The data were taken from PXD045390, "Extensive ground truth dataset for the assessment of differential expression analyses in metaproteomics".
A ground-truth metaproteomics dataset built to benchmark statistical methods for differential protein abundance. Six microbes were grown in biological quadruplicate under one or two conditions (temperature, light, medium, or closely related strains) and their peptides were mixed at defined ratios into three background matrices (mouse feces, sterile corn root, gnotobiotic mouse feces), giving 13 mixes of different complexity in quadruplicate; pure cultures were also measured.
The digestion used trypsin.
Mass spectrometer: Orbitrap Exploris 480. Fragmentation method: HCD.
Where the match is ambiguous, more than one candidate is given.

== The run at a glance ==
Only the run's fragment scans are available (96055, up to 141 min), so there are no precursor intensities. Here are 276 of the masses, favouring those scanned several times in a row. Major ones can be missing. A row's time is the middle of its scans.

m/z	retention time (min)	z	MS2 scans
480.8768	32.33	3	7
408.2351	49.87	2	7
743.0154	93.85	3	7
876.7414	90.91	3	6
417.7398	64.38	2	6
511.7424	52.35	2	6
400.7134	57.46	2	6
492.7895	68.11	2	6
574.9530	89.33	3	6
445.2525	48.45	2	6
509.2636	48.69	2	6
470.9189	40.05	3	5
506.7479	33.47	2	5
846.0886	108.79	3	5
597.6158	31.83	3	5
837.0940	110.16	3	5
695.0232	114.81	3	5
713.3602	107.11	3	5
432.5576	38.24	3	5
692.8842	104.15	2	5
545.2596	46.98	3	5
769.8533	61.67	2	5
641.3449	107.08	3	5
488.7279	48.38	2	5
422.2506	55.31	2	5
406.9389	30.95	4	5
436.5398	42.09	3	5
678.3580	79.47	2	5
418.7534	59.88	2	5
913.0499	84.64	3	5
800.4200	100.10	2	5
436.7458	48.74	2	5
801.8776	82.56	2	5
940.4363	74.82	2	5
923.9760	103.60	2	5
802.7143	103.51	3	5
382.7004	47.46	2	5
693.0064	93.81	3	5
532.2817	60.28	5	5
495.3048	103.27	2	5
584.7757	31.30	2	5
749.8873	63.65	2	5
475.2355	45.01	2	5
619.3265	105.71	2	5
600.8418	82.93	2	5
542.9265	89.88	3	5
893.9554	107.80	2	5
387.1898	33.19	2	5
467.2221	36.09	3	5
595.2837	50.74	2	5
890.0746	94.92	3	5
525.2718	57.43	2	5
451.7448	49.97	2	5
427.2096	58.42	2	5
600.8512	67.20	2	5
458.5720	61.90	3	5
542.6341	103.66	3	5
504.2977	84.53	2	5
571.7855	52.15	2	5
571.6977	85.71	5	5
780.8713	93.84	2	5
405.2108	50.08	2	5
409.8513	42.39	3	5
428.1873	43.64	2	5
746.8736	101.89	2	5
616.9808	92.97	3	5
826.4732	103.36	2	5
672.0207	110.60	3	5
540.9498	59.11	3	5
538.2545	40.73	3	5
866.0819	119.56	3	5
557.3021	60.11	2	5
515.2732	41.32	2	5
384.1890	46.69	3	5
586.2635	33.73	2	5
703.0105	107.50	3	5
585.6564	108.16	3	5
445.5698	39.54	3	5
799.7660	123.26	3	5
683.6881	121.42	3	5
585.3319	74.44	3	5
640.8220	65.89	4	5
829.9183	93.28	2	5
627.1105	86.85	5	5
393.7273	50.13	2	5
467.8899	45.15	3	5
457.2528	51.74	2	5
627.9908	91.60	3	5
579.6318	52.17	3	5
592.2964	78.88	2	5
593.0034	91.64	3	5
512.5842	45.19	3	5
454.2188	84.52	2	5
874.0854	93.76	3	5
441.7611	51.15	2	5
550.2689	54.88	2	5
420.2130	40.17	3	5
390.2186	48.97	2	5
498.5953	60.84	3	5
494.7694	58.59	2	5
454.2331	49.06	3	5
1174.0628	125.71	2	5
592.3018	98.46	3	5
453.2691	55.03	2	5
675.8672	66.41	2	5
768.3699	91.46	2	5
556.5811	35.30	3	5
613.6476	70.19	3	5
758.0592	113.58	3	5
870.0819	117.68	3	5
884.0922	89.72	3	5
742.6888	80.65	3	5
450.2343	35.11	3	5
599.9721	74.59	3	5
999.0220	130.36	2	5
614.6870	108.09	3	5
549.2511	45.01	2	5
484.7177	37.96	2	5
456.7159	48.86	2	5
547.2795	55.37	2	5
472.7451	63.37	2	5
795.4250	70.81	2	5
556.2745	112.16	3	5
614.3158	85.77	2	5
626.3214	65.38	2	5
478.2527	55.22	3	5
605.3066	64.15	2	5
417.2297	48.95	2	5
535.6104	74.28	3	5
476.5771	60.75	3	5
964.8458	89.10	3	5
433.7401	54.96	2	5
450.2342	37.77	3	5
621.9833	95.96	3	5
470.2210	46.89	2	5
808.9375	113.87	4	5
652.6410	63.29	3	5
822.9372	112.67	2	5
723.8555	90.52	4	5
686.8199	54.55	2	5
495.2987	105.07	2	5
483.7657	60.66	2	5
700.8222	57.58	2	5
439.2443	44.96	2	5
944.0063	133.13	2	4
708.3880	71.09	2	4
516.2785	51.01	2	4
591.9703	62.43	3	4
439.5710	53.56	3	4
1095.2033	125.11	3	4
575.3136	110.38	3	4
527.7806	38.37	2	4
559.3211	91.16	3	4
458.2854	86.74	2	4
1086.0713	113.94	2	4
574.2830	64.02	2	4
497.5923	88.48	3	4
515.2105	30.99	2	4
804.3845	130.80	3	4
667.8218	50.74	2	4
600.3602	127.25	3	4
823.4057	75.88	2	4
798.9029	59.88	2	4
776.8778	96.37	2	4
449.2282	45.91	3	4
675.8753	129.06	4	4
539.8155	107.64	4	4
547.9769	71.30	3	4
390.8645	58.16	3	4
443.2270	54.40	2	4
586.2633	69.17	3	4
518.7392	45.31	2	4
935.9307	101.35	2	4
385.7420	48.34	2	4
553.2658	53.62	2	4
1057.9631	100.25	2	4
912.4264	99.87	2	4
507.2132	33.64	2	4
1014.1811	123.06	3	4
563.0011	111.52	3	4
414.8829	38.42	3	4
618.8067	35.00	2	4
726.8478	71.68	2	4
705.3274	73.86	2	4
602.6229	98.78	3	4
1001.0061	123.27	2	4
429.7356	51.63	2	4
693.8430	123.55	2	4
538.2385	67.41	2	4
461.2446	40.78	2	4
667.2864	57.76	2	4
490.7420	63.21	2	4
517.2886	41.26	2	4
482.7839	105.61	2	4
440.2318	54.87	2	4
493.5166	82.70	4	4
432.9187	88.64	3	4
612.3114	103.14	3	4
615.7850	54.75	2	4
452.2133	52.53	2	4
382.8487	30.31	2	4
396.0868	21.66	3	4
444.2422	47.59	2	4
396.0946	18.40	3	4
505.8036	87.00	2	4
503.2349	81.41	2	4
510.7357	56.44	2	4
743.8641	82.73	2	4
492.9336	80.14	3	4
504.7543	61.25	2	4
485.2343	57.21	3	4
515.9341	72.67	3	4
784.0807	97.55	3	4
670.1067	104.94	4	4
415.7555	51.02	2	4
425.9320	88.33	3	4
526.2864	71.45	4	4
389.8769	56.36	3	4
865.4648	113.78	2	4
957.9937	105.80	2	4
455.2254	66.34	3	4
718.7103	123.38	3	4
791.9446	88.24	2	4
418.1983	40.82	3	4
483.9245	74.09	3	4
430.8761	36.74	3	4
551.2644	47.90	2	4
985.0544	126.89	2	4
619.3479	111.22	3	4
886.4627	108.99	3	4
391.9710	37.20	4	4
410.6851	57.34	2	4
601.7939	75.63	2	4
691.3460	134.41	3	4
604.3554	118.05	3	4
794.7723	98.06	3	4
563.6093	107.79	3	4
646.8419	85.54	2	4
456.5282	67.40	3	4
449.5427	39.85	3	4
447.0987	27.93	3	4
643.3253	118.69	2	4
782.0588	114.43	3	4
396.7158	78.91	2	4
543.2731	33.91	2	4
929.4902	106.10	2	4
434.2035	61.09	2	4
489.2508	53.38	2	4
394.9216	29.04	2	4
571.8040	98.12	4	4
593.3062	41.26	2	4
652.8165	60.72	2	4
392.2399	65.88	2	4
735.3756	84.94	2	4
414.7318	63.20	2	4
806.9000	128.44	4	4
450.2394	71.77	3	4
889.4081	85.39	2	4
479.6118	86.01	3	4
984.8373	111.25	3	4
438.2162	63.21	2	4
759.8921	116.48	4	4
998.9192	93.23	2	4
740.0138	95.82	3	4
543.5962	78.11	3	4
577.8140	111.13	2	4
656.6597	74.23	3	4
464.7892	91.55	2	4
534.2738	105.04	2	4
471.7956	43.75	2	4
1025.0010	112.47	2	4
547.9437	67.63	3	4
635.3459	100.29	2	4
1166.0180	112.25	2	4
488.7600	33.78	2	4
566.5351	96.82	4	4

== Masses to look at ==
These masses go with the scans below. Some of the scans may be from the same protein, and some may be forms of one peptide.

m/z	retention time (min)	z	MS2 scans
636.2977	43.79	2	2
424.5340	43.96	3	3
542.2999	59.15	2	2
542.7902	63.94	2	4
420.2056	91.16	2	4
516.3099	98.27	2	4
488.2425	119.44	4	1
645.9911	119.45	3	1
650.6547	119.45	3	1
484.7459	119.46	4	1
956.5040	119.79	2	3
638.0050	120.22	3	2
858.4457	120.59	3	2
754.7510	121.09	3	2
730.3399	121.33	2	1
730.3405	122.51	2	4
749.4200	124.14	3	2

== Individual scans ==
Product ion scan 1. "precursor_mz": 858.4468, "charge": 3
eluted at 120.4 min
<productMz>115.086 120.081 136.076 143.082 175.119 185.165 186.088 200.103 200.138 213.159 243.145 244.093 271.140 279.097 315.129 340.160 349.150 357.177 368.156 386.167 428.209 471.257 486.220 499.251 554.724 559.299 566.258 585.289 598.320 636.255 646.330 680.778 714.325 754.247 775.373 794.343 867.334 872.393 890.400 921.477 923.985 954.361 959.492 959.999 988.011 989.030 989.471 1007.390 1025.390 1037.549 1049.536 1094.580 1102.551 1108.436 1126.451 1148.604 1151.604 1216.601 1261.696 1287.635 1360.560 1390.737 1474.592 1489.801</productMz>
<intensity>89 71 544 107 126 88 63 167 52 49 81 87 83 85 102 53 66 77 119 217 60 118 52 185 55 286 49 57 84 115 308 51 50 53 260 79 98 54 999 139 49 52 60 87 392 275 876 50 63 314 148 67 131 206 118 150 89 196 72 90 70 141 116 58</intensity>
Proposed peptide: AAGADIVGAEDLVEIVQGGKIEFDR picked at isotope +1
Confidence: very strong, 99%
Also possible: none
Peak annotations:
988.011 → y18++
1037.549 → y19++
386.167 → b5+
499.251 → b6+
200.103 → b3+
1148.604 → y10+
1049.536 → y9+
1390.737 → y12+
921.477 → y8+
175.119 → y1+
368.156 → b5-H2O+
471.257 → a6+
143.082 → b2+
315.129 → internal AGAD
1151.604 → y21++
115.086 → a2+
959.999 → y17++ isotope
244.093 → internal GAD
598.320 → b7+
271.140 → b4+
243.145 → a4+
357.177 → internal GADI
1261.696 → y11+
120.081 → Imm-F
959.492 → y17++
1489.801 → y13+
923.985 → y16++
566.258 → y4+

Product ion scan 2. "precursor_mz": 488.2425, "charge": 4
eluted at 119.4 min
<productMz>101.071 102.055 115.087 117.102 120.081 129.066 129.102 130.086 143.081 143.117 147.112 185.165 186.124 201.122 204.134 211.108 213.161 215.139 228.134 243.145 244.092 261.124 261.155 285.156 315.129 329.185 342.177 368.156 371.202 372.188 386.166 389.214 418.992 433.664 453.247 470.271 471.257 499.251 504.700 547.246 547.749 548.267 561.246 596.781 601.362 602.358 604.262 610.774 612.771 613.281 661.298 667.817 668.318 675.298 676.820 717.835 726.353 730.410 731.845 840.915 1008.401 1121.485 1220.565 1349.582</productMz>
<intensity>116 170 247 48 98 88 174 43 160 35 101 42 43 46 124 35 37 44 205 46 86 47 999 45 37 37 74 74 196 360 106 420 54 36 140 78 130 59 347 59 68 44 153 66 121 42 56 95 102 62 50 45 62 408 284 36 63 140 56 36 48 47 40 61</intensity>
Proposed peptide: AAGADIVGAEDLVEIVQGGK plus a calcium ion in place of two protons (+37.947 Da), site not determined
Confidence: strong, 90%
Also possible: none
Peak annotations:
261.155 → y3+
389.214 → y4+
372.188 → y4-NH3+
676.820 → y13++
115.087 → a2+
228.134 → internal VQ
371.202 → y4-H2O+
129.102 → y1-H2O+
102.055 → Imm-E
143.081 → b2+
730.410 → y7+
471.257 → y5-NH3+
204.134 → y2+
601.362 → y6+
101.071 → Imm-Q
386.166 → b5+
147.112 → y1+
129.066 → internal AG
244.092 → internal GAD
342.177 → internal VQGG
368.156 → b5-H2O+
726.353 → y14++
668.318 → y13-NH3++
1349.582 → b14+
499.251 → b6+
1008.401 → b11+
1121.485 → b12+
243.145 → y3-H2O+
285.156 → internal VQG
667.817 → y13-H2O++
548.267 → y10++
130.086 → y1-NH3+
186.124 → y2-H2O+
185.165 → internal IV-CO
1220.565 → b13+
315.129 → internal AGAD
213.161 → internal IV
717.835 → y14-NH3++

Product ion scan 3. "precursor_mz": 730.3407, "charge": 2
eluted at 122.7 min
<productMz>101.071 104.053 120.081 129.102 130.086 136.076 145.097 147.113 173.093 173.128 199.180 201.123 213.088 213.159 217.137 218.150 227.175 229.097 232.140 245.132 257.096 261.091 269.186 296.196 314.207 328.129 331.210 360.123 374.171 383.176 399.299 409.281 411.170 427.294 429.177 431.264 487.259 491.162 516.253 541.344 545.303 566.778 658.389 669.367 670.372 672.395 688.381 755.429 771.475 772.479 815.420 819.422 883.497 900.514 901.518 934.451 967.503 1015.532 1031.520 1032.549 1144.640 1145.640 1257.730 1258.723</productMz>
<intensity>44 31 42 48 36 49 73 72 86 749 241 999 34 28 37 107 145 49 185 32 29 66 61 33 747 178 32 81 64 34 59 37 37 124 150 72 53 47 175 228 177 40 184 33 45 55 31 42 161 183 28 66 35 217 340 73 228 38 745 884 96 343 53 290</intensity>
Proposed peptide: C(+39.99)IATPDMM(+15.99)PLVGR
Confidence: weak, 55%
Also possible: C(+39.99)IATPDM(+15.99)MPLVGR (very weak, 20%)
Too few site-determining ions to place the modification firmly.
Peak annotations for the leading candidate:
967.503 → y9-CH4SO+
541.344 → y5+
232.140 → y2+
328.129 → b3+
516.253 → y9++
429.177 → b4+
934.451 → y8+
819.422 → y7+
229.097 → a2+
491.162 → internal PDMM(+15.99)
566.778 → y10++
411.170 → b4-H2O+
331.210 → y3+
688.381 → y6+
104.053 → Imm-M
257.096 → b2+

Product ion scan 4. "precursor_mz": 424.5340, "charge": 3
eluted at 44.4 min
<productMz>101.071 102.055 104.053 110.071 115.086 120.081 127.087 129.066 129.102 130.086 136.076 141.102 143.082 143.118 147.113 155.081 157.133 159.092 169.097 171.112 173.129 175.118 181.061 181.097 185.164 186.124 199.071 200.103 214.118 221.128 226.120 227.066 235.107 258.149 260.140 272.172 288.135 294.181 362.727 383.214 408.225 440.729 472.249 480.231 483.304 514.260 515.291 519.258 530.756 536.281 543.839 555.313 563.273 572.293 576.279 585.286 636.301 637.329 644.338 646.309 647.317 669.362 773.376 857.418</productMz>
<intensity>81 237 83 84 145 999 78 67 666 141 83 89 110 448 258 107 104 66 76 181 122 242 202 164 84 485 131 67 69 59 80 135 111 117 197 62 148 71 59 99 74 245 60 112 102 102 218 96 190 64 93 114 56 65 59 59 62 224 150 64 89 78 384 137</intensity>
Proposed peptide: EDFDKTQNFK
Confidence: very strong, 99%
Also possible: none
Peak annotations:
120.081 → Imm-F
129.102 → y1-H2O+
147.113 → y1+
440.729 → y7++
102.055 → a1+
637.329 → y5+
130.086 → y1-NH3+
227.066 → b2-H2O+
514.260 → y8++
383.214 → y6++
519.258 → y4-NH3+
101.071 → Imm-Q
408.225 → y3+
294.181 → y2+
536.281 → y4+
636.301 → p++
472.249 → internal KTQN

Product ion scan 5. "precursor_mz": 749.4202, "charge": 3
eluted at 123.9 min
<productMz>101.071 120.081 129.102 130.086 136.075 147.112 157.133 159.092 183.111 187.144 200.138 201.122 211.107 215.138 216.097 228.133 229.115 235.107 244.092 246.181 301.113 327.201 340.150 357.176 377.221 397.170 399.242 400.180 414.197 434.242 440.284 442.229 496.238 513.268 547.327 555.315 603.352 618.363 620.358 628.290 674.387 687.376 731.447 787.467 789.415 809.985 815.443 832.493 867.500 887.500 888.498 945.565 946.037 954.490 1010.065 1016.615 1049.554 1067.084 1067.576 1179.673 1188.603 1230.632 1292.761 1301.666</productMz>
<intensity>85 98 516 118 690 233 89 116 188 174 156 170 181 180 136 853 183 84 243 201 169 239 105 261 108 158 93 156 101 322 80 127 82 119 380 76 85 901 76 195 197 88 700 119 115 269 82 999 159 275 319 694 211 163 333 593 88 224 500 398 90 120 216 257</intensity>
Proposed peptide: INEGVDPTKLYALTLAIGMVK
Confidence: very strong, 99%
Also possible: none
Peak annotations:
832.493 → y8+
618.363 → y6+
228.133 → b2+
731.447 → y7+
136.075 → Imm-Y
1016.615 → y10+
129.102 → y1-H2O+
1067.576 → b10+
1179.673 → y11+
547.327 → y5+
1010.065 → y19++
434.242 → y4+
809.985 → y15++
357.176 → b3+
1301.666 → b12+
244.092 → internal NE
327.201 → internal PTK
147.112 → y1+
1067.084 → y20++
1292.761 → y12+
246.181 → y2+
674.387 → internal PTKLYA
628.290 → b6+
211.107 → b2-NH3+
215.138 → internal LT
187.144 → internal LT-CO
301.113 → internal NEG
954.490 → b9+
867.500 → y16++
397.170 → b4-NH3+
200.138 → a2+
400.180 → internal NEGV
216.097 → internal NE-CO
442.229 → internal DPTK
1230.632 → b11+
513.268 → b5+
130.086 → y1-NH3+
377.221 → y3+
340.150 → b3-NH3+
414.197 → b4+
1049.554 → b10-H2O+
603.352 → internal PTKLY
235.107 → internal YA
496.238 → b5-NH3+
440.284 → internal PTKL

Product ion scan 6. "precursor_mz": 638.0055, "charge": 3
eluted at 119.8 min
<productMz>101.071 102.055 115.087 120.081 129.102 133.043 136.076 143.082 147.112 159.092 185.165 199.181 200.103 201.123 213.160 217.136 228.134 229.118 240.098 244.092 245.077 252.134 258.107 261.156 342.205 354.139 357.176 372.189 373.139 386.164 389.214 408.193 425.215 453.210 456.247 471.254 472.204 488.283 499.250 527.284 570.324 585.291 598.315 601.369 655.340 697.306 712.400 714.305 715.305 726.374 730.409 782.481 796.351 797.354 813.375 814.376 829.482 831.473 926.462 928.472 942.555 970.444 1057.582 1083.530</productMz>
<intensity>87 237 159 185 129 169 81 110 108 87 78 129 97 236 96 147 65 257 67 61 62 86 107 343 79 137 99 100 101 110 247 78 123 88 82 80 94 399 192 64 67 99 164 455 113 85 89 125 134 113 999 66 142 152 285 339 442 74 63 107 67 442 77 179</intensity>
Against scan 2, the neutral mass is about 37.95 Da lighter. Shared peaks include that scan's b2+, b5+, b6+, y1+, y3+, y4+, y6+ and y7+. Moved by the same mass: that scan's b11+ to 970.444, b12+ to 1083.530.
Proposed peptide: AAGADIVGAEDLVEIVQGGK
Confidence: very strong, 99%
Also possible: none
Peak annotations:
730.409 → y7+
601.369 → y6+
829.482 → y8+
970.444 → b11+
488.283 → y5+
261.156 → y3+
229.118 → internal DI
389.214 → y4+
102.055 → Imm-E
201.123 → internal DI-CO
499.250 → b6+
1083.530 → b12+
598.315 → b7+
115.087 → a2+
129.102 → y1-H2O+
655.340 → b8+
726.374 → b9+
386.164 → b5+
143.082 → b2+
147.112 → y1+
258.107 → internal GAE
372.189 → y4-NH3+
357.176 → internal GADI
200.103 → b3+
213.160 → internal IV
712.400 → y7-H2O+
101.071 → Imm-Q
471.254 → y5-NH3+
342.205 → internal LVE
185.165 → internal IV-CO
1057.582 → y10+
240.098 → internal GAE-H2O
570.324 → a7+
942.555 → y9+
228.134 → internal VQ
245.077 → internal ED
244.092 → internal GAD

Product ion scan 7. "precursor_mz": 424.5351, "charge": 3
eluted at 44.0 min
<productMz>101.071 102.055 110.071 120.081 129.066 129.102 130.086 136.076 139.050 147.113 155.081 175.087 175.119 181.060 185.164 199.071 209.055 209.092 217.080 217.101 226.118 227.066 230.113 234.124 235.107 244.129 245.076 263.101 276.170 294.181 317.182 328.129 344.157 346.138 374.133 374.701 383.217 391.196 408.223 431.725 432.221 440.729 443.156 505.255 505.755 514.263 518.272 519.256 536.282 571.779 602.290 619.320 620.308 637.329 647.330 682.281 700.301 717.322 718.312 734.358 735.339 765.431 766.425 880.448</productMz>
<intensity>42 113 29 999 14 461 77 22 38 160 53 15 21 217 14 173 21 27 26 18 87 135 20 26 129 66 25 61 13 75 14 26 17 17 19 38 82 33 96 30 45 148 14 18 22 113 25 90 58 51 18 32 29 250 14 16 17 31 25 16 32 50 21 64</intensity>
The same precursor as scan 4 and at about the same time. Shared peaks include that scan's y1+, y2+, y3+, y4+, y5+, y6++, y7++ and y8++.
Proposed peptide: EDFDKTQNFK
Confidence: very strong, 99%
Also possible: none
Peak annotations:
120.081 → Imm-F
129.102 → y1-H2O+
637.329 → y5+
147.113 → y1+
440.729 → y7++
227.066 → b2-H2O+
235.107 → internal DF-CO
102.055 → a1+
514.263 → y8++
408.223 → y3+
519.256 → y4-NH3+
383.217 → y6++
130.086 → y1-NH3+
294.181 → y2+
244.129 → internal DK
880.448 → y7+
263.101 → internal DF
536.282 → y4+
571.779 → y9++
765.431 → y6+
432.221 → y7-NH3++
101.071 → Imm-Q
374.701 → y6-NH3++
391.196 → y3-NH3+
619.320 → y5-H2O+
431.725 → y7-H2O++
620.308 → y5-NH3+
217.080 → a2+
245.076 → b2+
518.272 → y4-H2O+
718.312 → b6-H2O+
505.755 → y8-NH3++
230.113 → internal TQ
374.133 → b3-H2O+
505.255 → y8-H2O++
344.157 → internal TQN
276.170 → y2-H2O+

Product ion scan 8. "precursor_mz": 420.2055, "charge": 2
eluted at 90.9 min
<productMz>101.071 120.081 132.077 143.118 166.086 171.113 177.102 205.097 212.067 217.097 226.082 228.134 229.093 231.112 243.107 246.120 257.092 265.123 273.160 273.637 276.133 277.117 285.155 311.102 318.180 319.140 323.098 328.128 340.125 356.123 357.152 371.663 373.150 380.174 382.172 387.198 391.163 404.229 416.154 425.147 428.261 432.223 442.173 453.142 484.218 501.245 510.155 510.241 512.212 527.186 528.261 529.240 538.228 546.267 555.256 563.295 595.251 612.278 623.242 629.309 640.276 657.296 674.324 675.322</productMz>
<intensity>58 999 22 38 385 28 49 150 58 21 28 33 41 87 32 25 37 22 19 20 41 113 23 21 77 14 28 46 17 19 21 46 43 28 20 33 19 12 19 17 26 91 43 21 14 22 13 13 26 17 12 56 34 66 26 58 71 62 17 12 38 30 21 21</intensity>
Proposed peptide: FGINNQF
Confidence: very strong, 98%
Also possible: none
Peak annotations:
120.081 → Imm-F
166.086 → y1+
205.097 → b2+
277.117 → y2-NH3+
432.223 → b4+
318.180 → b3+
546.267 → b5+
101.071 → Imm-Q
529.240 → b5-NH3+
177.102 → a2+
229.093 → internal NN
276.133 → y2-H2O+
143.118 → internal GI-CO
228.134 → internal IN
243.107 → internal NQ
657.296 → b6-NH3+
171.113 → internal GI
285.155 → internal GIN
674.324 → b6+
357.152 → internal NNQ
391.163 → y3-NH3+
404.229 → a4+
528.261 → b5-H2O+

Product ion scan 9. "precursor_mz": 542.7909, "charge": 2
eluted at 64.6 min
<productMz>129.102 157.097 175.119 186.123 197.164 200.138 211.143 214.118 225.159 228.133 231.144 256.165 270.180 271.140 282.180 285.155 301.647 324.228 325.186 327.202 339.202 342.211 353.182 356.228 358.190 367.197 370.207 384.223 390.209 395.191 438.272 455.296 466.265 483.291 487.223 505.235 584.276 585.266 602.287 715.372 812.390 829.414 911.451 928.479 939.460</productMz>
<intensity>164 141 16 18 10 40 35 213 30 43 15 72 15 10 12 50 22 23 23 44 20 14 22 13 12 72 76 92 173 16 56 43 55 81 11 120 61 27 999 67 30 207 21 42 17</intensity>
Proposed peptide: GVVNLPN(+0.98)GTGR
Confidence: very strong, 99%
Also possible: none
Peak annotations:
602.287 → y6+
214.118 → internal VN
829.414 → y8+
390.209 → y4+
129.102 → a2+
157.097 → b2+
505.235 → y5+
483.291 → b5+
370.207 → b4+
256.165 → b3+
715.372 → y7+
584.276 → y6-H2O+
466.265 → b5-NH3+
327.202 → internal VNL
455.296 → a5+
228.133 → internal NL
928.479 → y9+
200.138 → internal NL-CO
211.143 → internal LP
812.390 → y8-NH3+
585.266 → y6-NH3+
325.186 → internal NLP
353.182 → b4-NH3+
301.647 → y6++
911.451 → y9-NH3+
186.123 → internal VN-CO
175.119 → y1+
342.211 → a4+
358.190 → y7++
487.223 → y5-H2O+

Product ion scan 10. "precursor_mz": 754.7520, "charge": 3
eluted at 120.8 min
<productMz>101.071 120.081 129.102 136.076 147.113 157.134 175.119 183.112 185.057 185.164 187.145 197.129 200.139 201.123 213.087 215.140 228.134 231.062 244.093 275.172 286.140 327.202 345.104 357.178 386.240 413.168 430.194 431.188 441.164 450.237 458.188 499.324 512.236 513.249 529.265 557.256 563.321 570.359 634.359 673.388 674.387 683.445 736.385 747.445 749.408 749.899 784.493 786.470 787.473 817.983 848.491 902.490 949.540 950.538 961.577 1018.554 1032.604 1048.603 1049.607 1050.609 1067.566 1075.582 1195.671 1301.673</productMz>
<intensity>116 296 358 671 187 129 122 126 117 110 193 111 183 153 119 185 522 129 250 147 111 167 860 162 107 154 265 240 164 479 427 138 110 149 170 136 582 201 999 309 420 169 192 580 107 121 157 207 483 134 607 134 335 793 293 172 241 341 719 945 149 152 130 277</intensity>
Against scan 5, the neutral mass is about 16.00 Da heavier. Recurring here: that scan's b2+, b3+, b10+, b12+ and y1+. Shifted by that mass: scan 5's y4+ to 450.237, y5+ to 563.321, y6+ to 634.359, y7+ to 747.445, y8+ to 848.491.
Proposed peptide: INEGVDPTKLYALTLAIGM(+15.99)VK
Confidence: very strong, 99%
Also possible: none
Peak annotations:
634.359 → y6+
136.076 → Imm-Y
848.491 → y8+
563.321 → y5+
747.445 → y7+
228.134 → b2+
450.237 → y4+
674.387 → internal PTKLYA
129.102 → y1-H2O+
961.577 → y9+
1301.673 → b12+
1032.604 → y10+
570.359 → y6-CH4SO+
147.113 → y1+
200.139 → a2+
683.445 → y7-CH4SO+
327.202 → internal PTK
357.178 → b3+
784.493 → y8-CH4SO+
1067.566 → b10+
499.324 → y5-CH4SO+
817.983 → y15++
1195.671 → y11+
749.899 → b14-NH3++
286.140 → internal EGV
386.240 → y4-CH4SO+
749.408 → b14-H2O++

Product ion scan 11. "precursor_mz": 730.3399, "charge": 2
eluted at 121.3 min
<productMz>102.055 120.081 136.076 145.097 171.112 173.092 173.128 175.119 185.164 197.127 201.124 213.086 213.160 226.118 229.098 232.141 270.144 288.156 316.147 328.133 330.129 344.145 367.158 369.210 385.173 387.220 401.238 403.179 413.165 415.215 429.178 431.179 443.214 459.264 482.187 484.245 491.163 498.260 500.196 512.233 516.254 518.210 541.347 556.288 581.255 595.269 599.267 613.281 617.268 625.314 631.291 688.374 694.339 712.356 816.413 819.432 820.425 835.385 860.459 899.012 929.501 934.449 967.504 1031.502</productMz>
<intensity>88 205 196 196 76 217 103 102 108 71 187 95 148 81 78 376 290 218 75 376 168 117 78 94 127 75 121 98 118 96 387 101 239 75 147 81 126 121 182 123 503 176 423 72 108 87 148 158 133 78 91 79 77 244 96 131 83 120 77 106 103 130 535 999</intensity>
Proposed peptide: C(+39.99)IATPDMM(+15.99)PLVGR
Confidence: moderate, 65%
Also possible: C(+39.99)IATPDM(+15.99)MPLVGR (very weak, 10%)
Too few site-determining ions to place the modification firmly.
Peak annotations for the leading candidate:
1031.502 → y9+
967.504 → y9-CH4SO+
516.254 → y9++
541.347 → y5+
429.178 → b4+
328.133 → b3+
232.141 → y2+
270.144 → internal ATP
934.449 → y8+
385.173 → internal ATPD
491.163 → internal PDMM(+15.99)
175.119 → y1+
229.098 → a2+

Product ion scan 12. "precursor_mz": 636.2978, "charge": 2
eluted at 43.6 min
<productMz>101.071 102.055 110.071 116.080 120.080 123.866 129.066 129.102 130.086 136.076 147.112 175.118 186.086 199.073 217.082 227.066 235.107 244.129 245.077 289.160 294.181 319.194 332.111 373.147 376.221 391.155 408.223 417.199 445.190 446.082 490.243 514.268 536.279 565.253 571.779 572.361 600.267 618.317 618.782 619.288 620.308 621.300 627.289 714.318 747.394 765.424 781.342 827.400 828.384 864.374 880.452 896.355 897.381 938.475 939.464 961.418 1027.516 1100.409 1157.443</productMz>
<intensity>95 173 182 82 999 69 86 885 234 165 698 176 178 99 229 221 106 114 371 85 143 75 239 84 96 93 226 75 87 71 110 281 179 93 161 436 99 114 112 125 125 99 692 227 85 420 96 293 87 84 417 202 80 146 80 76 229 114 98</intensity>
Same neutral mass as scan 4, in a different charge state. Shared peaks include that scan's y1+, y2+, y3+, y4+ and y8++.
Proposed peptide: EDFDKTQNFK
Confidence: very strong, 99%
Also possible: none
Peak annotations:
120.080 → Imm-F
129.102 → y1-H2O+
147.112 → y1+
627.289 → p-H2O++
765.424 → y6+
880.452 → y7+
245.077 → b2+
514.268 → y8++
130.086 → y1-NH3+
217.082 → a2+
1027.516 → y8+
408.223 → y3+
227.066 → b2-H2O+
536.279 → y4+
102.055 → a1+
571.779 → y9++
294.181 → y2+
620.308 → y5-NH3+
244.129 → internal DK
101.071 → Imm-Q
864.374 → b7+

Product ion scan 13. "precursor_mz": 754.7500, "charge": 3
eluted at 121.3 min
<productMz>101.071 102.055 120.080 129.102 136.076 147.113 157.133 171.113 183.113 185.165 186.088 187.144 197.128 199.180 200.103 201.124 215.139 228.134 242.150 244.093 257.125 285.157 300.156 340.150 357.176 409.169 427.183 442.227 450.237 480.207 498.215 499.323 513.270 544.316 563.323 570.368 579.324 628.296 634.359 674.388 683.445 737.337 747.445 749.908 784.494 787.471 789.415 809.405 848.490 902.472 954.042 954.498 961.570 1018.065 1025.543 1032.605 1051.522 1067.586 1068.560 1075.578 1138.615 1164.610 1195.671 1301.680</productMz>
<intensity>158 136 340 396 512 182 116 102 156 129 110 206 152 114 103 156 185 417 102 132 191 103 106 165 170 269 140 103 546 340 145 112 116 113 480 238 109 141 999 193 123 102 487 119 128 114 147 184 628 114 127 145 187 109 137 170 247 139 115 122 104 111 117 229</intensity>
Same precursor as scan 10. Recurring here: that scan's y4+, y5+, y6+, y7+, y8+, y9+, y10+ and y11+.
Proposed peptide: INEGVDPTKLYALTLAIGM(+15.99)VK
Confidence: very strong, 99%
Also possible: none
Peak annotations:
634.359 → y6+
848.490 → y8+
450.237 → y4+
136.076 → Imm-Y
747.445 → y7+
563.323 → y5+
228.134 → b2+
129.102 → y1-H2O+
1301.680 → b12+
187.144 → internal LT-CO
674.388 → internal PTKLYA
961.570 → y9+
215.139 → internal LT
147.113 → y1+
1032.605 → y10+
357.176 → b3+
340.150 → b3-NH3+
197.128 → internal LT-H2O
954.498 → b9+
628.296 → b6+
1067.586 → b10+
102.055 → Imm-E
244.093 → internal NE
784.494 → y8-CH4SO+
683.445 → y7-CH4SO+
749.908 → b14-NH3++
1195.671 → y11+
513.270 → b5+
499.323 → y5-CH4SO+
1018.065 → y19++
442.227 → internal DPTK
242.150 → internal AIG
171.113 → internal IG

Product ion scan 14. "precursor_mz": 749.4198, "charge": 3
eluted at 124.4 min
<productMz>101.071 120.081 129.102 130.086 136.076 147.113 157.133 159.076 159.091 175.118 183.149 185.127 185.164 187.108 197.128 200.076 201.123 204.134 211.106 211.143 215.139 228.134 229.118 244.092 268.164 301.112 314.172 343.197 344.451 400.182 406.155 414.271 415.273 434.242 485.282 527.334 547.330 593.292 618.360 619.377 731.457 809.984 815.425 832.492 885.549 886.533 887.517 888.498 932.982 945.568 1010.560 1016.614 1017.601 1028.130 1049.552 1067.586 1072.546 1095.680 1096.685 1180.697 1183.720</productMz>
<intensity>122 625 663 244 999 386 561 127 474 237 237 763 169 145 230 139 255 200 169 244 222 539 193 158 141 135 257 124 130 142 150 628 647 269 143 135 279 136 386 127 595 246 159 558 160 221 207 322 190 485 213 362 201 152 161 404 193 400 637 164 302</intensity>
Same precursor as scan 5 and at about the same time. The peaks in common include that scan's y1+, y4+, y5+, y6+, y7+, y8+, y10+ and y15++.
Proposed peptide: INEGVDPTKLYALTLAIGMVK
Confidence: very strong, 99%
Also possible: none
Peak annotations:
136.076 → Imm-Y
129.102 → y1-H2O+
731.457 → y7+
832.492 → y8+
228.134 → b2+
945.568 → y9+
1067.586 → b10+
618.360 → y6+
147.113 → y1+
1016.614 → y10+
547.330 → y5+
434.242 → y4+
809.984 → y15++
130.086 → y1-NH3+
211.106 → b2-NH3+
1049.552 → b10-H2O+
400.182 → internal NEGV
301.112 → internal NEG

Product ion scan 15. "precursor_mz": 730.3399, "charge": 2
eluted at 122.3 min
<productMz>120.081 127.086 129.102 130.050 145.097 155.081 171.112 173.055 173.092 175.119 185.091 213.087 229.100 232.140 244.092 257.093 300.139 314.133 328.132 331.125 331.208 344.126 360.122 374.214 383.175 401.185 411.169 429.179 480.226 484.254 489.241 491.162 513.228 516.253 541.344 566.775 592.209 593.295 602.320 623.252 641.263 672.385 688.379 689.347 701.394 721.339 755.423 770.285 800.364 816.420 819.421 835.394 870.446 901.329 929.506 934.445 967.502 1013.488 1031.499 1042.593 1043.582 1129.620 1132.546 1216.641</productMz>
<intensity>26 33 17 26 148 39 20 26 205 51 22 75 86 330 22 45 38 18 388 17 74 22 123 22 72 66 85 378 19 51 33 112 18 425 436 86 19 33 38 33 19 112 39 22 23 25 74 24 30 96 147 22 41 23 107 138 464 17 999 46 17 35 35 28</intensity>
Proposed peptide: C(+39.99)IATPDM(+15.99)MPLVGR
Confidence: moderate, 65%
Also possible: C(+39.99)IATPDMM(+15.99)PLVGR (very weak, 5%)
Too few site-determining ions to place the modification firmly.
Peak annotations for the leading candidate:
1031.499 → y9+
967.502 → y9-CH4SO+
541.344 → y5+
516.253 → y9++
328.132 → b3+
429.179 → b4+
232.140 → y2+
173.092 → internal AT
145.097 → internal AT-CO
819.421 → y7+
934.445 → y8+
360.122 → internal PDM(+15.99)
672.385 → y6+
491.162 → internal PDM(+15.99)M
229.100 → a2+
566.775 → y10++
411.169 → b4-H2O+
213.087 → internal PD
331.208 → y3+
755.423 → y7-CH4SO+
401.185 → a4+
484.254 → y9-CH4SO++
175.119 → y1+
257.093 → b2+
870.446 → y8-CH4SO+
155.081 → internal AT-H2O
300.139 → a3+
1132.546 → y10+
623.252 → b6-H2O+
593.295 → y11-H2O++
721.339 → p-H2O++
770.285 → b7-H2O+
901.329 → b8-H2O+
185.091 → internal PD-CO
641.263 → b6+
314.133 → internal TPD
1013.488 → y9-H2O+

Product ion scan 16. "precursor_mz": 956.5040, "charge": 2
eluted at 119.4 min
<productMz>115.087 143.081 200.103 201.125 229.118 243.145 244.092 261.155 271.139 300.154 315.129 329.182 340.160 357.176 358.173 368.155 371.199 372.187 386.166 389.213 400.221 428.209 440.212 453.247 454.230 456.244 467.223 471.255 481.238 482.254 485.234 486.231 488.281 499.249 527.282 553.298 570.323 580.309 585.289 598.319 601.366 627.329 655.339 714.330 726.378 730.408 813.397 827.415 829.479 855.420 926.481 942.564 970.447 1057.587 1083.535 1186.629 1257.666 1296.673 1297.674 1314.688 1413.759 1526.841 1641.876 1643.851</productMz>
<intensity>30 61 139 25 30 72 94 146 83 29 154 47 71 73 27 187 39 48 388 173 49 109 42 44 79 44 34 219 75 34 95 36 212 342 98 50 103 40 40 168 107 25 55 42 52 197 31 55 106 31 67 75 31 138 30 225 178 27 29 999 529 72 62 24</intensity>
The same neutral mass as scan 6, in a different charge state and at about the same time. Recurring here: that scan's y3+, y4+, y5+, y6+, y7+, y8+, y9+ and y10+.
Proposed peptide: AAGADIVGAEDLVEIVQGGK
Confidence: very strong, 99%
Also possible: none
Peak annotations:
1314.688 → y13+
1413.759 → y14+
386.166 → b5+
499.249 → b6+
1186.629 → y11+
471.255 → y5-NH3+
488.281 → y5+
730.408 → y7+
368.155 → b5-H2O+
1257.666 → y12+
389.213 → y4+
598.319 → b7+
315.129 → internal AGAD
261.155 → y3+
200.103 → b3+
1057.587 → y10+
601.366 → y6+
829.479 → y8+
570.323 → a7+
244.092 → internal GAD
271.139 → b4+
942.564 → y9+
481.238 → b6-H2O+
357.176 → internal GADI
243.145 → y3-H2O+
1526.841 → y15+
1641.876 → y16+
143.081 → b2+
655.339 → b8+
726.378 → b9+
372.187 → y4-NH3+
580.309 → b7-H2O+
970.447 → b11+
855.420 → b10+
115.087 → a2+
229.118 → internal DI
1083.535 → b12+
300.154 → internal ADI
1297.674 → y13-H2O+ isotope
1296.673 → y13-H2O+
358.173 → a5+
201.125 → internal DI-CO

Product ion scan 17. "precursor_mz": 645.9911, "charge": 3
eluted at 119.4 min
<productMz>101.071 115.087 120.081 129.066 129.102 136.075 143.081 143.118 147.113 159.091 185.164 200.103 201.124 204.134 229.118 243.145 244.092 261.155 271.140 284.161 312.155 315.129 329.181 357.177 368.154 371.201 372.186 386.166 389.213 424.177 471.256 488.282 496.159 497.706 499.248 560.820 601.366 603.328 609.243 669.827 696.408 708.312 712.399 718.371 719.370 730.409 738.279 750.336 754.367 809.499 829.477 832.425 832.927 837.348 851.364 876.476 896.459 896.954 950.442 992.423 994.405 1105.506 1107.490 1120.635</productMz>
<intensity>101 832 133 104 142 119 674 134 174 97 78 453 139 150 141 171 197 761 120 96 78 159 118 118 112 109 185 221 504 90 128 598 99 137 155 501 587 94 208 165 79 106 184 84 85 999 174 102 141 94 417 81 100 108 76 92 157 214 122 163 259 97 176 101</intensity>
Compared with scan 6, this peptide measures about 23.96 Da heavier. Shared peaks include that scan's b6+, y1+, y3+, y4+, y5+, y6+, y7+ and y8+. Moved by the same mass: that scan's b11+ to 994.405, b12+ to 1107.490.
Proposed peptide: AAGADIVGAEDLVEIVQGGK plus an aluminium ion in place of three protons (+23.958 Da), site not determined
Confidence: strong, 90%
Also possible: none
Peak annotations:
730.409 → y7+
115.087 → a2+
261.155 → y3+
143.081 → b2+
488.282 → y5+
601.366 → y6+
389.213 → y4+
200.103 → b3+
829.477 → y8+
994.405 → b11+
386.166 → b5+
244.092 → internal GAD
372.186 → y4-NH3+
712.399 → y7-H2O+
1107.490 → b12+
147.113 → y1+
243.145 → y3-H2O+
669.827 → y13++
315.129 → internal AGAD
499.248 → b6+
204.134 → y2+
129.102 → y1-H2O+
229.118 → internal DI
201.124 → internal DI-CO
471.256 → y5-NH3+
271.140 → b4+
357.177 → internal GADI
368.154 → b5-H2O+
371.201 → y4-H2O+
129.066 → internal AG
101.071 → Imm-Q

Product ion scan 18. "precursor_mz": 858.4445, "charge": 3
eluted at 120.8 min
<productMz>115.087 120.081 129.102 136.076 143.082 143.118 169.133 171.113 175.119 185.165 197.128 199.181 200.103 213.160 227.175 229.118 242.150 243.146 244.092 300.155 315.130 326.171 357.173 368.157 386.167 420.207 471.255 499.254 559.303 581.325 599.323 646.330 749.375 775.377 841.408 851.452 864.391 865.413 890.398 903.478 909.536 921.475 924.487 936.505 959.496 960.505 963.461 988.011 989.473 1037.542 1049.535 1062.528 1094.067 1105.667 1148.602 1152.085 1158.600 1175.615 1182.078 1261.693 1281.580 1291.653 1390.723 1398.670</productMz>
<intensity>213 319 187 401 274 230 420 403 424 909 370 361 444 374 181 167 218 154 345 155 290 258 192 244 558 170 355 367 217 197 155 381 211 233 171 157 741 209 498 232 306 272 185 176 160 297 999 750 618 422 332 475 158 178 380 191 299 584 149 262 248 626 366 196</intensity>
Proposed peptide: AAGADIVGAEDLVEIVQGGKIEFDR picked at isotope +1
Confidence: very strong, 99%
Also possible: none
Peak annotations:
988.011 → y18++
386.167 → b5+
200.103 → b3+
175.119 → y1+
1037.542 → y19++
1148.602 → y10+
499.254 → b6+
1390.723 → y12+
471.255 → a6+
244.092 → internal GAD
1049.535 → y9+
120.081 → Imm-F
315.130 → internal AGAD
143.082 → b2+
921.475 → y8+
1261.693 → y11+
368.157 → b5-H2O+
903.478 → y8-H2O+
115.087 → a2+
357.173 → internal GADI
959.496 → y17++
1094.067 → y20++
300.155 → internal ADI
243.146 → internal GGK

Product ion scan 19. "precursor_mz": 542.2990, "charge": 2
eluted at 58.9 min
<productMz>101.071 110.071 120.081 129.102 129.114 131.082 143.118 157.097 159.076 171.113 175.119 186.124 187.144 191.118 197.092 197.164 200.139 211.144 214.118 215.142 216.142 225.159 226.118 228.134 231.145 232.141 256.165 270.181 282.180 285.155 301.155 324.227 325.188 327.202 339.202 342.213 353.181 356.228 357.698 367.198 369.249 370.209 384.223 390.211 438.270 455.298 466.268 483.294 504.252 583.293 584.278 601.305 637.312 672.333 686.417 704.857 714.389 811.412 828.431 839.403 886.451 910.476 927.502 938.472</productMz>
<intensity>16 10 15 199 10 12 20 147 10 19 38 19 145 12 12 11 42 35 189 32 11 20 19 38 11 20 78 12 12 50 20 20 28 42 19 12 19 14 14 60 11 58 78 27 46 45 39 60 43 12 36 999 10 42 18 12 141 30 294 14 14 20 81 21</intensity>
Compared with scan 9, this peptide measures about 0.98 Da lighter. Shared peaks include scan 9's b2+, b3+, b4+, b5+, y1+ and y4+. Shifted by that mass, divided by the ion's charge: scan 9's y5+ to 504.252, y6+ to 601.305, y6++ to 301.155, y7+ to 714.389, y7++ to 357.698.
Proposed peptide: GVVNLPNGTGR
Confidence: very strong, 99%
Also possible: none
Peak annotations:
601.305 → y6+
828.431 → y8+
129.102 → a2+
214.118 → internal VN
157.097 → b2+
714.389 → y7+
927.502 → y9+
256.165 → b3+
483.294 → b5+
370.209 → b4+
455.298 → a5+
504.252 → y5+
327.202 → internal VNL
200.139 → internal NL-CO
466.268 → b5-NH3+
228.134 → internal NL
175.119 → y1+
584.278 → y6-NH3+
211.144 → internal LP
811.412 → y8-NH3+
325.188 → internal NLP
390.211 → y4+
910.476 → y9-NH3+
232.141 → y2+
301.155 → y6++
353.181 → b4-NH3+
186.124 → internal VN-CO
357.698 → y7++
342.213 → a4+
131.082 → internal GT-CO
583.293 → y6-H2O+
159.076 → internal GT
129.114 → Imm-R

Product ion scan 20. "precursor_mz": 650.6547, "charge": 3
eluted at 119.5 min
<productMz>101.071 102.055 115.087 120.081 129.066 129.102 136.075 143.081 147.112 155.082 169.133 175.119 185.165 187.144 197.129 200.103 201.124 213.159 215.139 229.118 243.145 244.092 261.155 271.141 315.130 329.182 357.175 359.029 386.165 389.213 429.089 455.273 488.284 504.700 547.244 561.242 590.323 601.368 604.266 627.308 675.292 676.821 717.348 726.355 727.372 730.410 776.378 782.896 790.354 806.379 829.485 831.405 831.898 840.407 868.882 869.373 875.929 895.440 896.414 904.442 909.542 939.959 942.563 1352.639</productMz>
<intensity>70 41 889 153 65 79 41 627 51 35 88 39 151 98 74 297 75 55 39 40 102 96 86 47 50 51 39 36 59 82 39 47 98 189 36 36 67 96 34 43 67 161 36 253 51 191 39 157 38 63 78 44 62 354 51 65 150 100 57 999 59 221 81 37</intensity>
The same neutral mass as scan 2, in a different charge state and at about the same time. A modification may sit on another residue here, which would move the fragments between the two sites. Recurring here: that scan's b5+, y1+, y3+, y4+, y6+, y7+, y13++ and y14++.
Proposed peptide: AAGADIVGAEDLVEIVQGGK plus a calcium ion in place of two protons (+37.947 Da), site not determined
Confidence: strong, 90%
Also possible: none
Peak annotations:
904.442 → y18++
115.087 → a2+
143.081 → b2+
840.407 → y16++
200.103 → b3+
726.355 → y14++
939.959 → y19++
730.410 → y7+
676.821 → y13++
782.896 → y15++
185.165 → internal IV-CO
875.929 → y17++
243.145 → y3-H2O+
895.440 → y18-H2O++
488.284 → y5+
244.092 → internal GAD
601.368 → y6+
261.155 → y3+
389.213 → y4+
942.563 → y9+
129.102 → y1-H2O+
829.485 → y8+
201.124 → internal DI-CO
101.071 → Imm-Q
129.066 → internal AG
831.898 → y16-NH3++
386.165 → b5+
213.159 → internal IV
147.112 → y1+
315.130 → internal AGAD
271.141 → b4+
831.405 → y16-H2O++
102.055 → Imm-E
229.118 → internal DI
357.175 → internal GADI
1352.639 → y13+
717.348 → y14-H2O++

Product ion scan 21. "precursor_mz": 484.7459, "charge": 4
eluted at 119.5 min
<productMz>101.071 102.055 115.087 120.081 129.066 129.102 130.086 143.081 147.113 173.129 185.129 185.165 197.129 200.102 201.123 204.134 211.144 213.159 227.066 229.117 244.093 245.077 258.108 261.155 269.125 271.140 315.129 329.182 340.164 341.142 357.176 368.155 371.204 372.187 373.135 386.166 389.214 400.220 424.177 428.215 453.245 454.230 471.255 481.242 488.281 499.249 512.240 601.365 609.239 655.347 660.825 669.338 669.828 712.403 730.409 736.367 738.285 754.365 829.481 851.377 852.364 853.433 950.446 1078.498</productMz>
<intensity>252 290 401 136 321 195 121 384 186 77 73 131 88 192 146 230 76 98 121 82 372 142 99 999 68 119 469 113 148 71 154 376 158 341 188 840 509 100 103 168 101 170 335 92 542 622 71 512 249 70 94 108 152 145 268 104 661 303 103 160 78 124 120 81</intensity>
Same neutral mass as scan 17, in a different charge state and at about the same time. A modification may sit on another residue here, which would move the fragments between the two sites. The peaks in common include scan 17's b6+, y1+, y2+, y3+, y4+, y5+, y6+ and y13++.
Proposed peptide: AAGADIVGAEDLVEIVQGGK with an aluminium ion in place of three protons (+23.958 Da); the site is not settled
Confidence: strong, 90%
Also possible: none
Peak annotations:
261.155 → y3+
386.166 → b5+
499.249 → b6+
488.281 → y5+
601.365 → y6+
389.214 → y4+
315.129 → internal AGAD
115.087 → a2+
143.081 → b2+
368.155 → b5-H2O+
244.093 → internal GAD
372.187 → y4-NH3+
471.255 → y5-NH3+
129.066 → internal AG
754.365 → y7+
102.055 → Imm-E
101.071 → Imm-Q
204.134 → y2+
129.102 → y1-H2O+
200.102 → b3+
373.135 → internal GAED
147.113 → y1+
371.204 → y4-H2O+
357.176 → internal GADI
669.828 → y13++
201.123 → internal DI-CO
245.077 → internal ED
185.165 → internal IV-CO
853.433 → y8+
227.066 → internal ED-H2O
130.086 → y1-NH3+
271.140 → b4+
258.108 → internal GAE
213.159 → internal IV
660.825 → y13-H2O++
481.242 → b6-H2O+
229.117 → internal DI

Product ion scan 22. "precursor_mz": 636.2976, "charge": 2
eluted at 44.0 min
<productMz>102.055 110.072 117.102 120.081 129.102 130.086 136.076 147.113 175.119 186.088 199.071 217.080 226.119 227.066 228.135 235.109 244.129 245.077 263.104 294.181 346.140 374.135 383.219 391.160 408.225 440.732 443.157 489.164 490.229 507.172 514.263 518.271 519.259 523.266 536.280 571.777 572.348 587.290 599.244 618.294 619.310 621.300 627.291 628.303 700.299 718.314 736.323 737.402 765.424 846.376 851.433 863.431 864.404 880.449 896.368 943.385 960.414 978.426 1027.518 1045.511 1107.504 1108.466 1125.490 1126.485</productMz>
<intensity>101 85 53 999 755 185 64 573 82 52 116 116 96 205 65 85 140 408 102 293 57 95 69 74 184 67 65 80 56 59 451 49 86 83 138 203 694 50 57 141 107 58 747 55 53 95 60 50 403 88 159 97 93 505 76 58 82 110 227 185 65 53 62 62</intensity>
Same precursor as scan 12 and at about the same time. Recurring here: that scan's y2+, y3+, y4+, y6+, y7+, y8+, y8++ and y9++.
Proposed peptide: EDFDKTQNFK
Confidence: very strong, 99%
Also possible: none
Peak annotations:
120.081 → Imm-F
129.102 → y1-H2O+
627.291 → p-H2O++
147.113 → y1+
880.449 → y7+
514.263 → y8++
245.077 → b2+
765.424 → y6+
294.181 → y2+
1027.518 → y8+
227.066 → b2-H2O+
571.777 → y9++
130.086 → y1-NH3+
408.225 → y3+
244.129 → internal DK
536.280 → y4+
217.080 → a2+
978.426 → b8+
619.310 → y5-H2O+
263.104 → internal DF
102.055 → a1+
863.431 → y7-NH3+
718.314 → b6-H2O+
374.135 → b3-H2O+
519.259 → y4-NH3+
235.109 → internal DF-CO
960.414 → b8-H2O+
489.164 → b4-H2O+
383.219 → y6++
440.732 → y7++
1126.485 → b9+ isotope
1125.490 → b9+
736.323 → b6+
507.172 → b4+
1108.466 → b9-NH3+
518.271 → y4-H2O+

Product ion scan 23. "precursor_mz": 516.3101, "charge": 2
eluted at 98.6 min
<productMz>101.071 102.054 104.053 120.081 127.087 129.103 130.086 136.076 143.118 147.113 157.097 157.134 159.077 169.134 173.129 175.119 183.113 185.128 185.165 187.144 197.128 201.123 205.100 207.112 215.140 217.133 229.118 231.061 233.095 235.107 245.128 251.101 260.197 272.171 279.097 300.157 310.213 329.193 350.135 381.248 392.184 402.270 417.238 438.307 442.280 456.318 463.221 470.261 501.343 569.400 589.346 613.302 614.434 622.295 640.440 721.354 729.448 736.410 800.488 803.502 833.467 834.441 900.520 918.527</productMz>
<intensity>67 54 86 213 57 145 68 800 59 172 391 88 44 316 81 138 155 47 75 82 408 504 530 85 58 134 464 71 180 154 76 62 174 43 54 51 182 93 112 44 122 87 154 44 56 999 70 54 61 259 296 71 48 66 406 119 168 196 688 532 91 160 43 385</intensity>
Proposed peptide: LDYAIPVLK
Confidence: very strong, 99%
Also possible: none
Peak annotations:
456.318 → y4+
136.076 → Imm-Y
803.502 → y7+
201.123 → a2+
229.118 → b2+
197.128 → internal PV
640.440 → y6+
918.527 → y8+
169.134 → internal PV-CO
569.400 → y5+
310.213 → internal IPV
260.197 → y2+
147.113 → y1+
235.107 → internal YA
129.103 → y1-H2O+
392.184 → b3+
350.135 → internal DYA
157.134 → internal AI-CO
207.112 → internal YA-CO
463.221 → b4+
130.086 → y1-NH3+
251.101 → internal DY-CO
279.097 → internal DY
185.128 → internal AI
381.248 → internal AIPV
438.307 → y4-H2O+
900.520 → y8-H2O+
Probable second peptide in the scan: TMADLVAALK (2+, m/z 516.79): b2+ 233.095, y4+ 402.270, y5+ 501.343, y7+ 729.448, y8+ 800.488

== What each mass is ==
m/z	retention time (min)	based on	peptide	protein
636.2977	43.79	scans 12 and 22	EDFDKTQNFK	bamA
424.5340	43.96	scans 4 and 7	EDFDKTQNFK	bamA
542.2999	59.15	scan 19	GVVNLPNGTGR	rplA
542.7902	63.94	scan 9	GVVNLPN(+0.98)GTGR	rplA
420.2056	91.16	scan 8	FGINNQF	bamA
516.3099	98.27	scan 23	LDYAIPVLK	bamA
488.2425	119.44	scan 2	AAGADIVGAEDLVEIVQGGK with a calcium ion in place of two protons (+37.947 Da) (unlocalised)	rplA
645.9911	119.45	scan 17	AAGADIVGAEDLVEIVQGGK + an aluminium ion in place of three protons (+23.958 Da) (site open)	rplA
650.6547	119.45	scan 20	AAGADIVGAEDLVEIVQGGK and a calcium ion in place of two protons (+37.947 Da), position not fixed by the fragments	rplA
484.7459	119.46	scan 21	AAGADIVGAEDLVEIVQGGK with an aluminium ion in place of three protons (+23.958 Da) (unlocalised)	rplA
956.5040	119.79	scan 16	AAGADIVGAEDLVEIVQGGK	rplA
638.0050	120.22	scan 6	AAGADIVGAEDLVEIVQGGK	rplA
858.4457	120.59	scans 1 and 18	AAGADIVGAEDLVEIVQGGKIEFDR picked at isotope +1	rplA
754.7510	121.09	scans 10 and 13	INEGVDPTKLYALTLAIGM(+15.99)VK	rplA
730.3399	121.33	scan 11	C(+39.99)IATPDMM(+15.99)PLVGR (uncertain)	rplA, if the peptide is right
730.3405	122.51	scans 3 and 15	C(+39.99)IATPDM(+15.99)MPLVGR (uncertain)	rplA, if the peptide is right
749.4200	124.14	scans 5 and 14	INEGVDPTKLYALTLAIGMVK	rplA

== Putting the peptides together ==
- Scans 1, 2, 5, 6, 9, 10, 13, 14, 16, 17, 18, 19, 20 and 21: 4 peptides of Large ribosomal subunit protein uL1 (rplA, Q1MIF3, Rhizobium johnstonii). These scans cover residues 9-29, 59-69 and 87-111 of its 233 residues. Scans 3, 11 and 15 may belong here too.
- Scans 4, 7, 8, 12, 22 and 23: 3 peptides of Outer membrane protein assembly factor BamA (bamA, Q1MH47, Rhizobium johnstonii). These scans cover residues 755-780 of its 780 residues.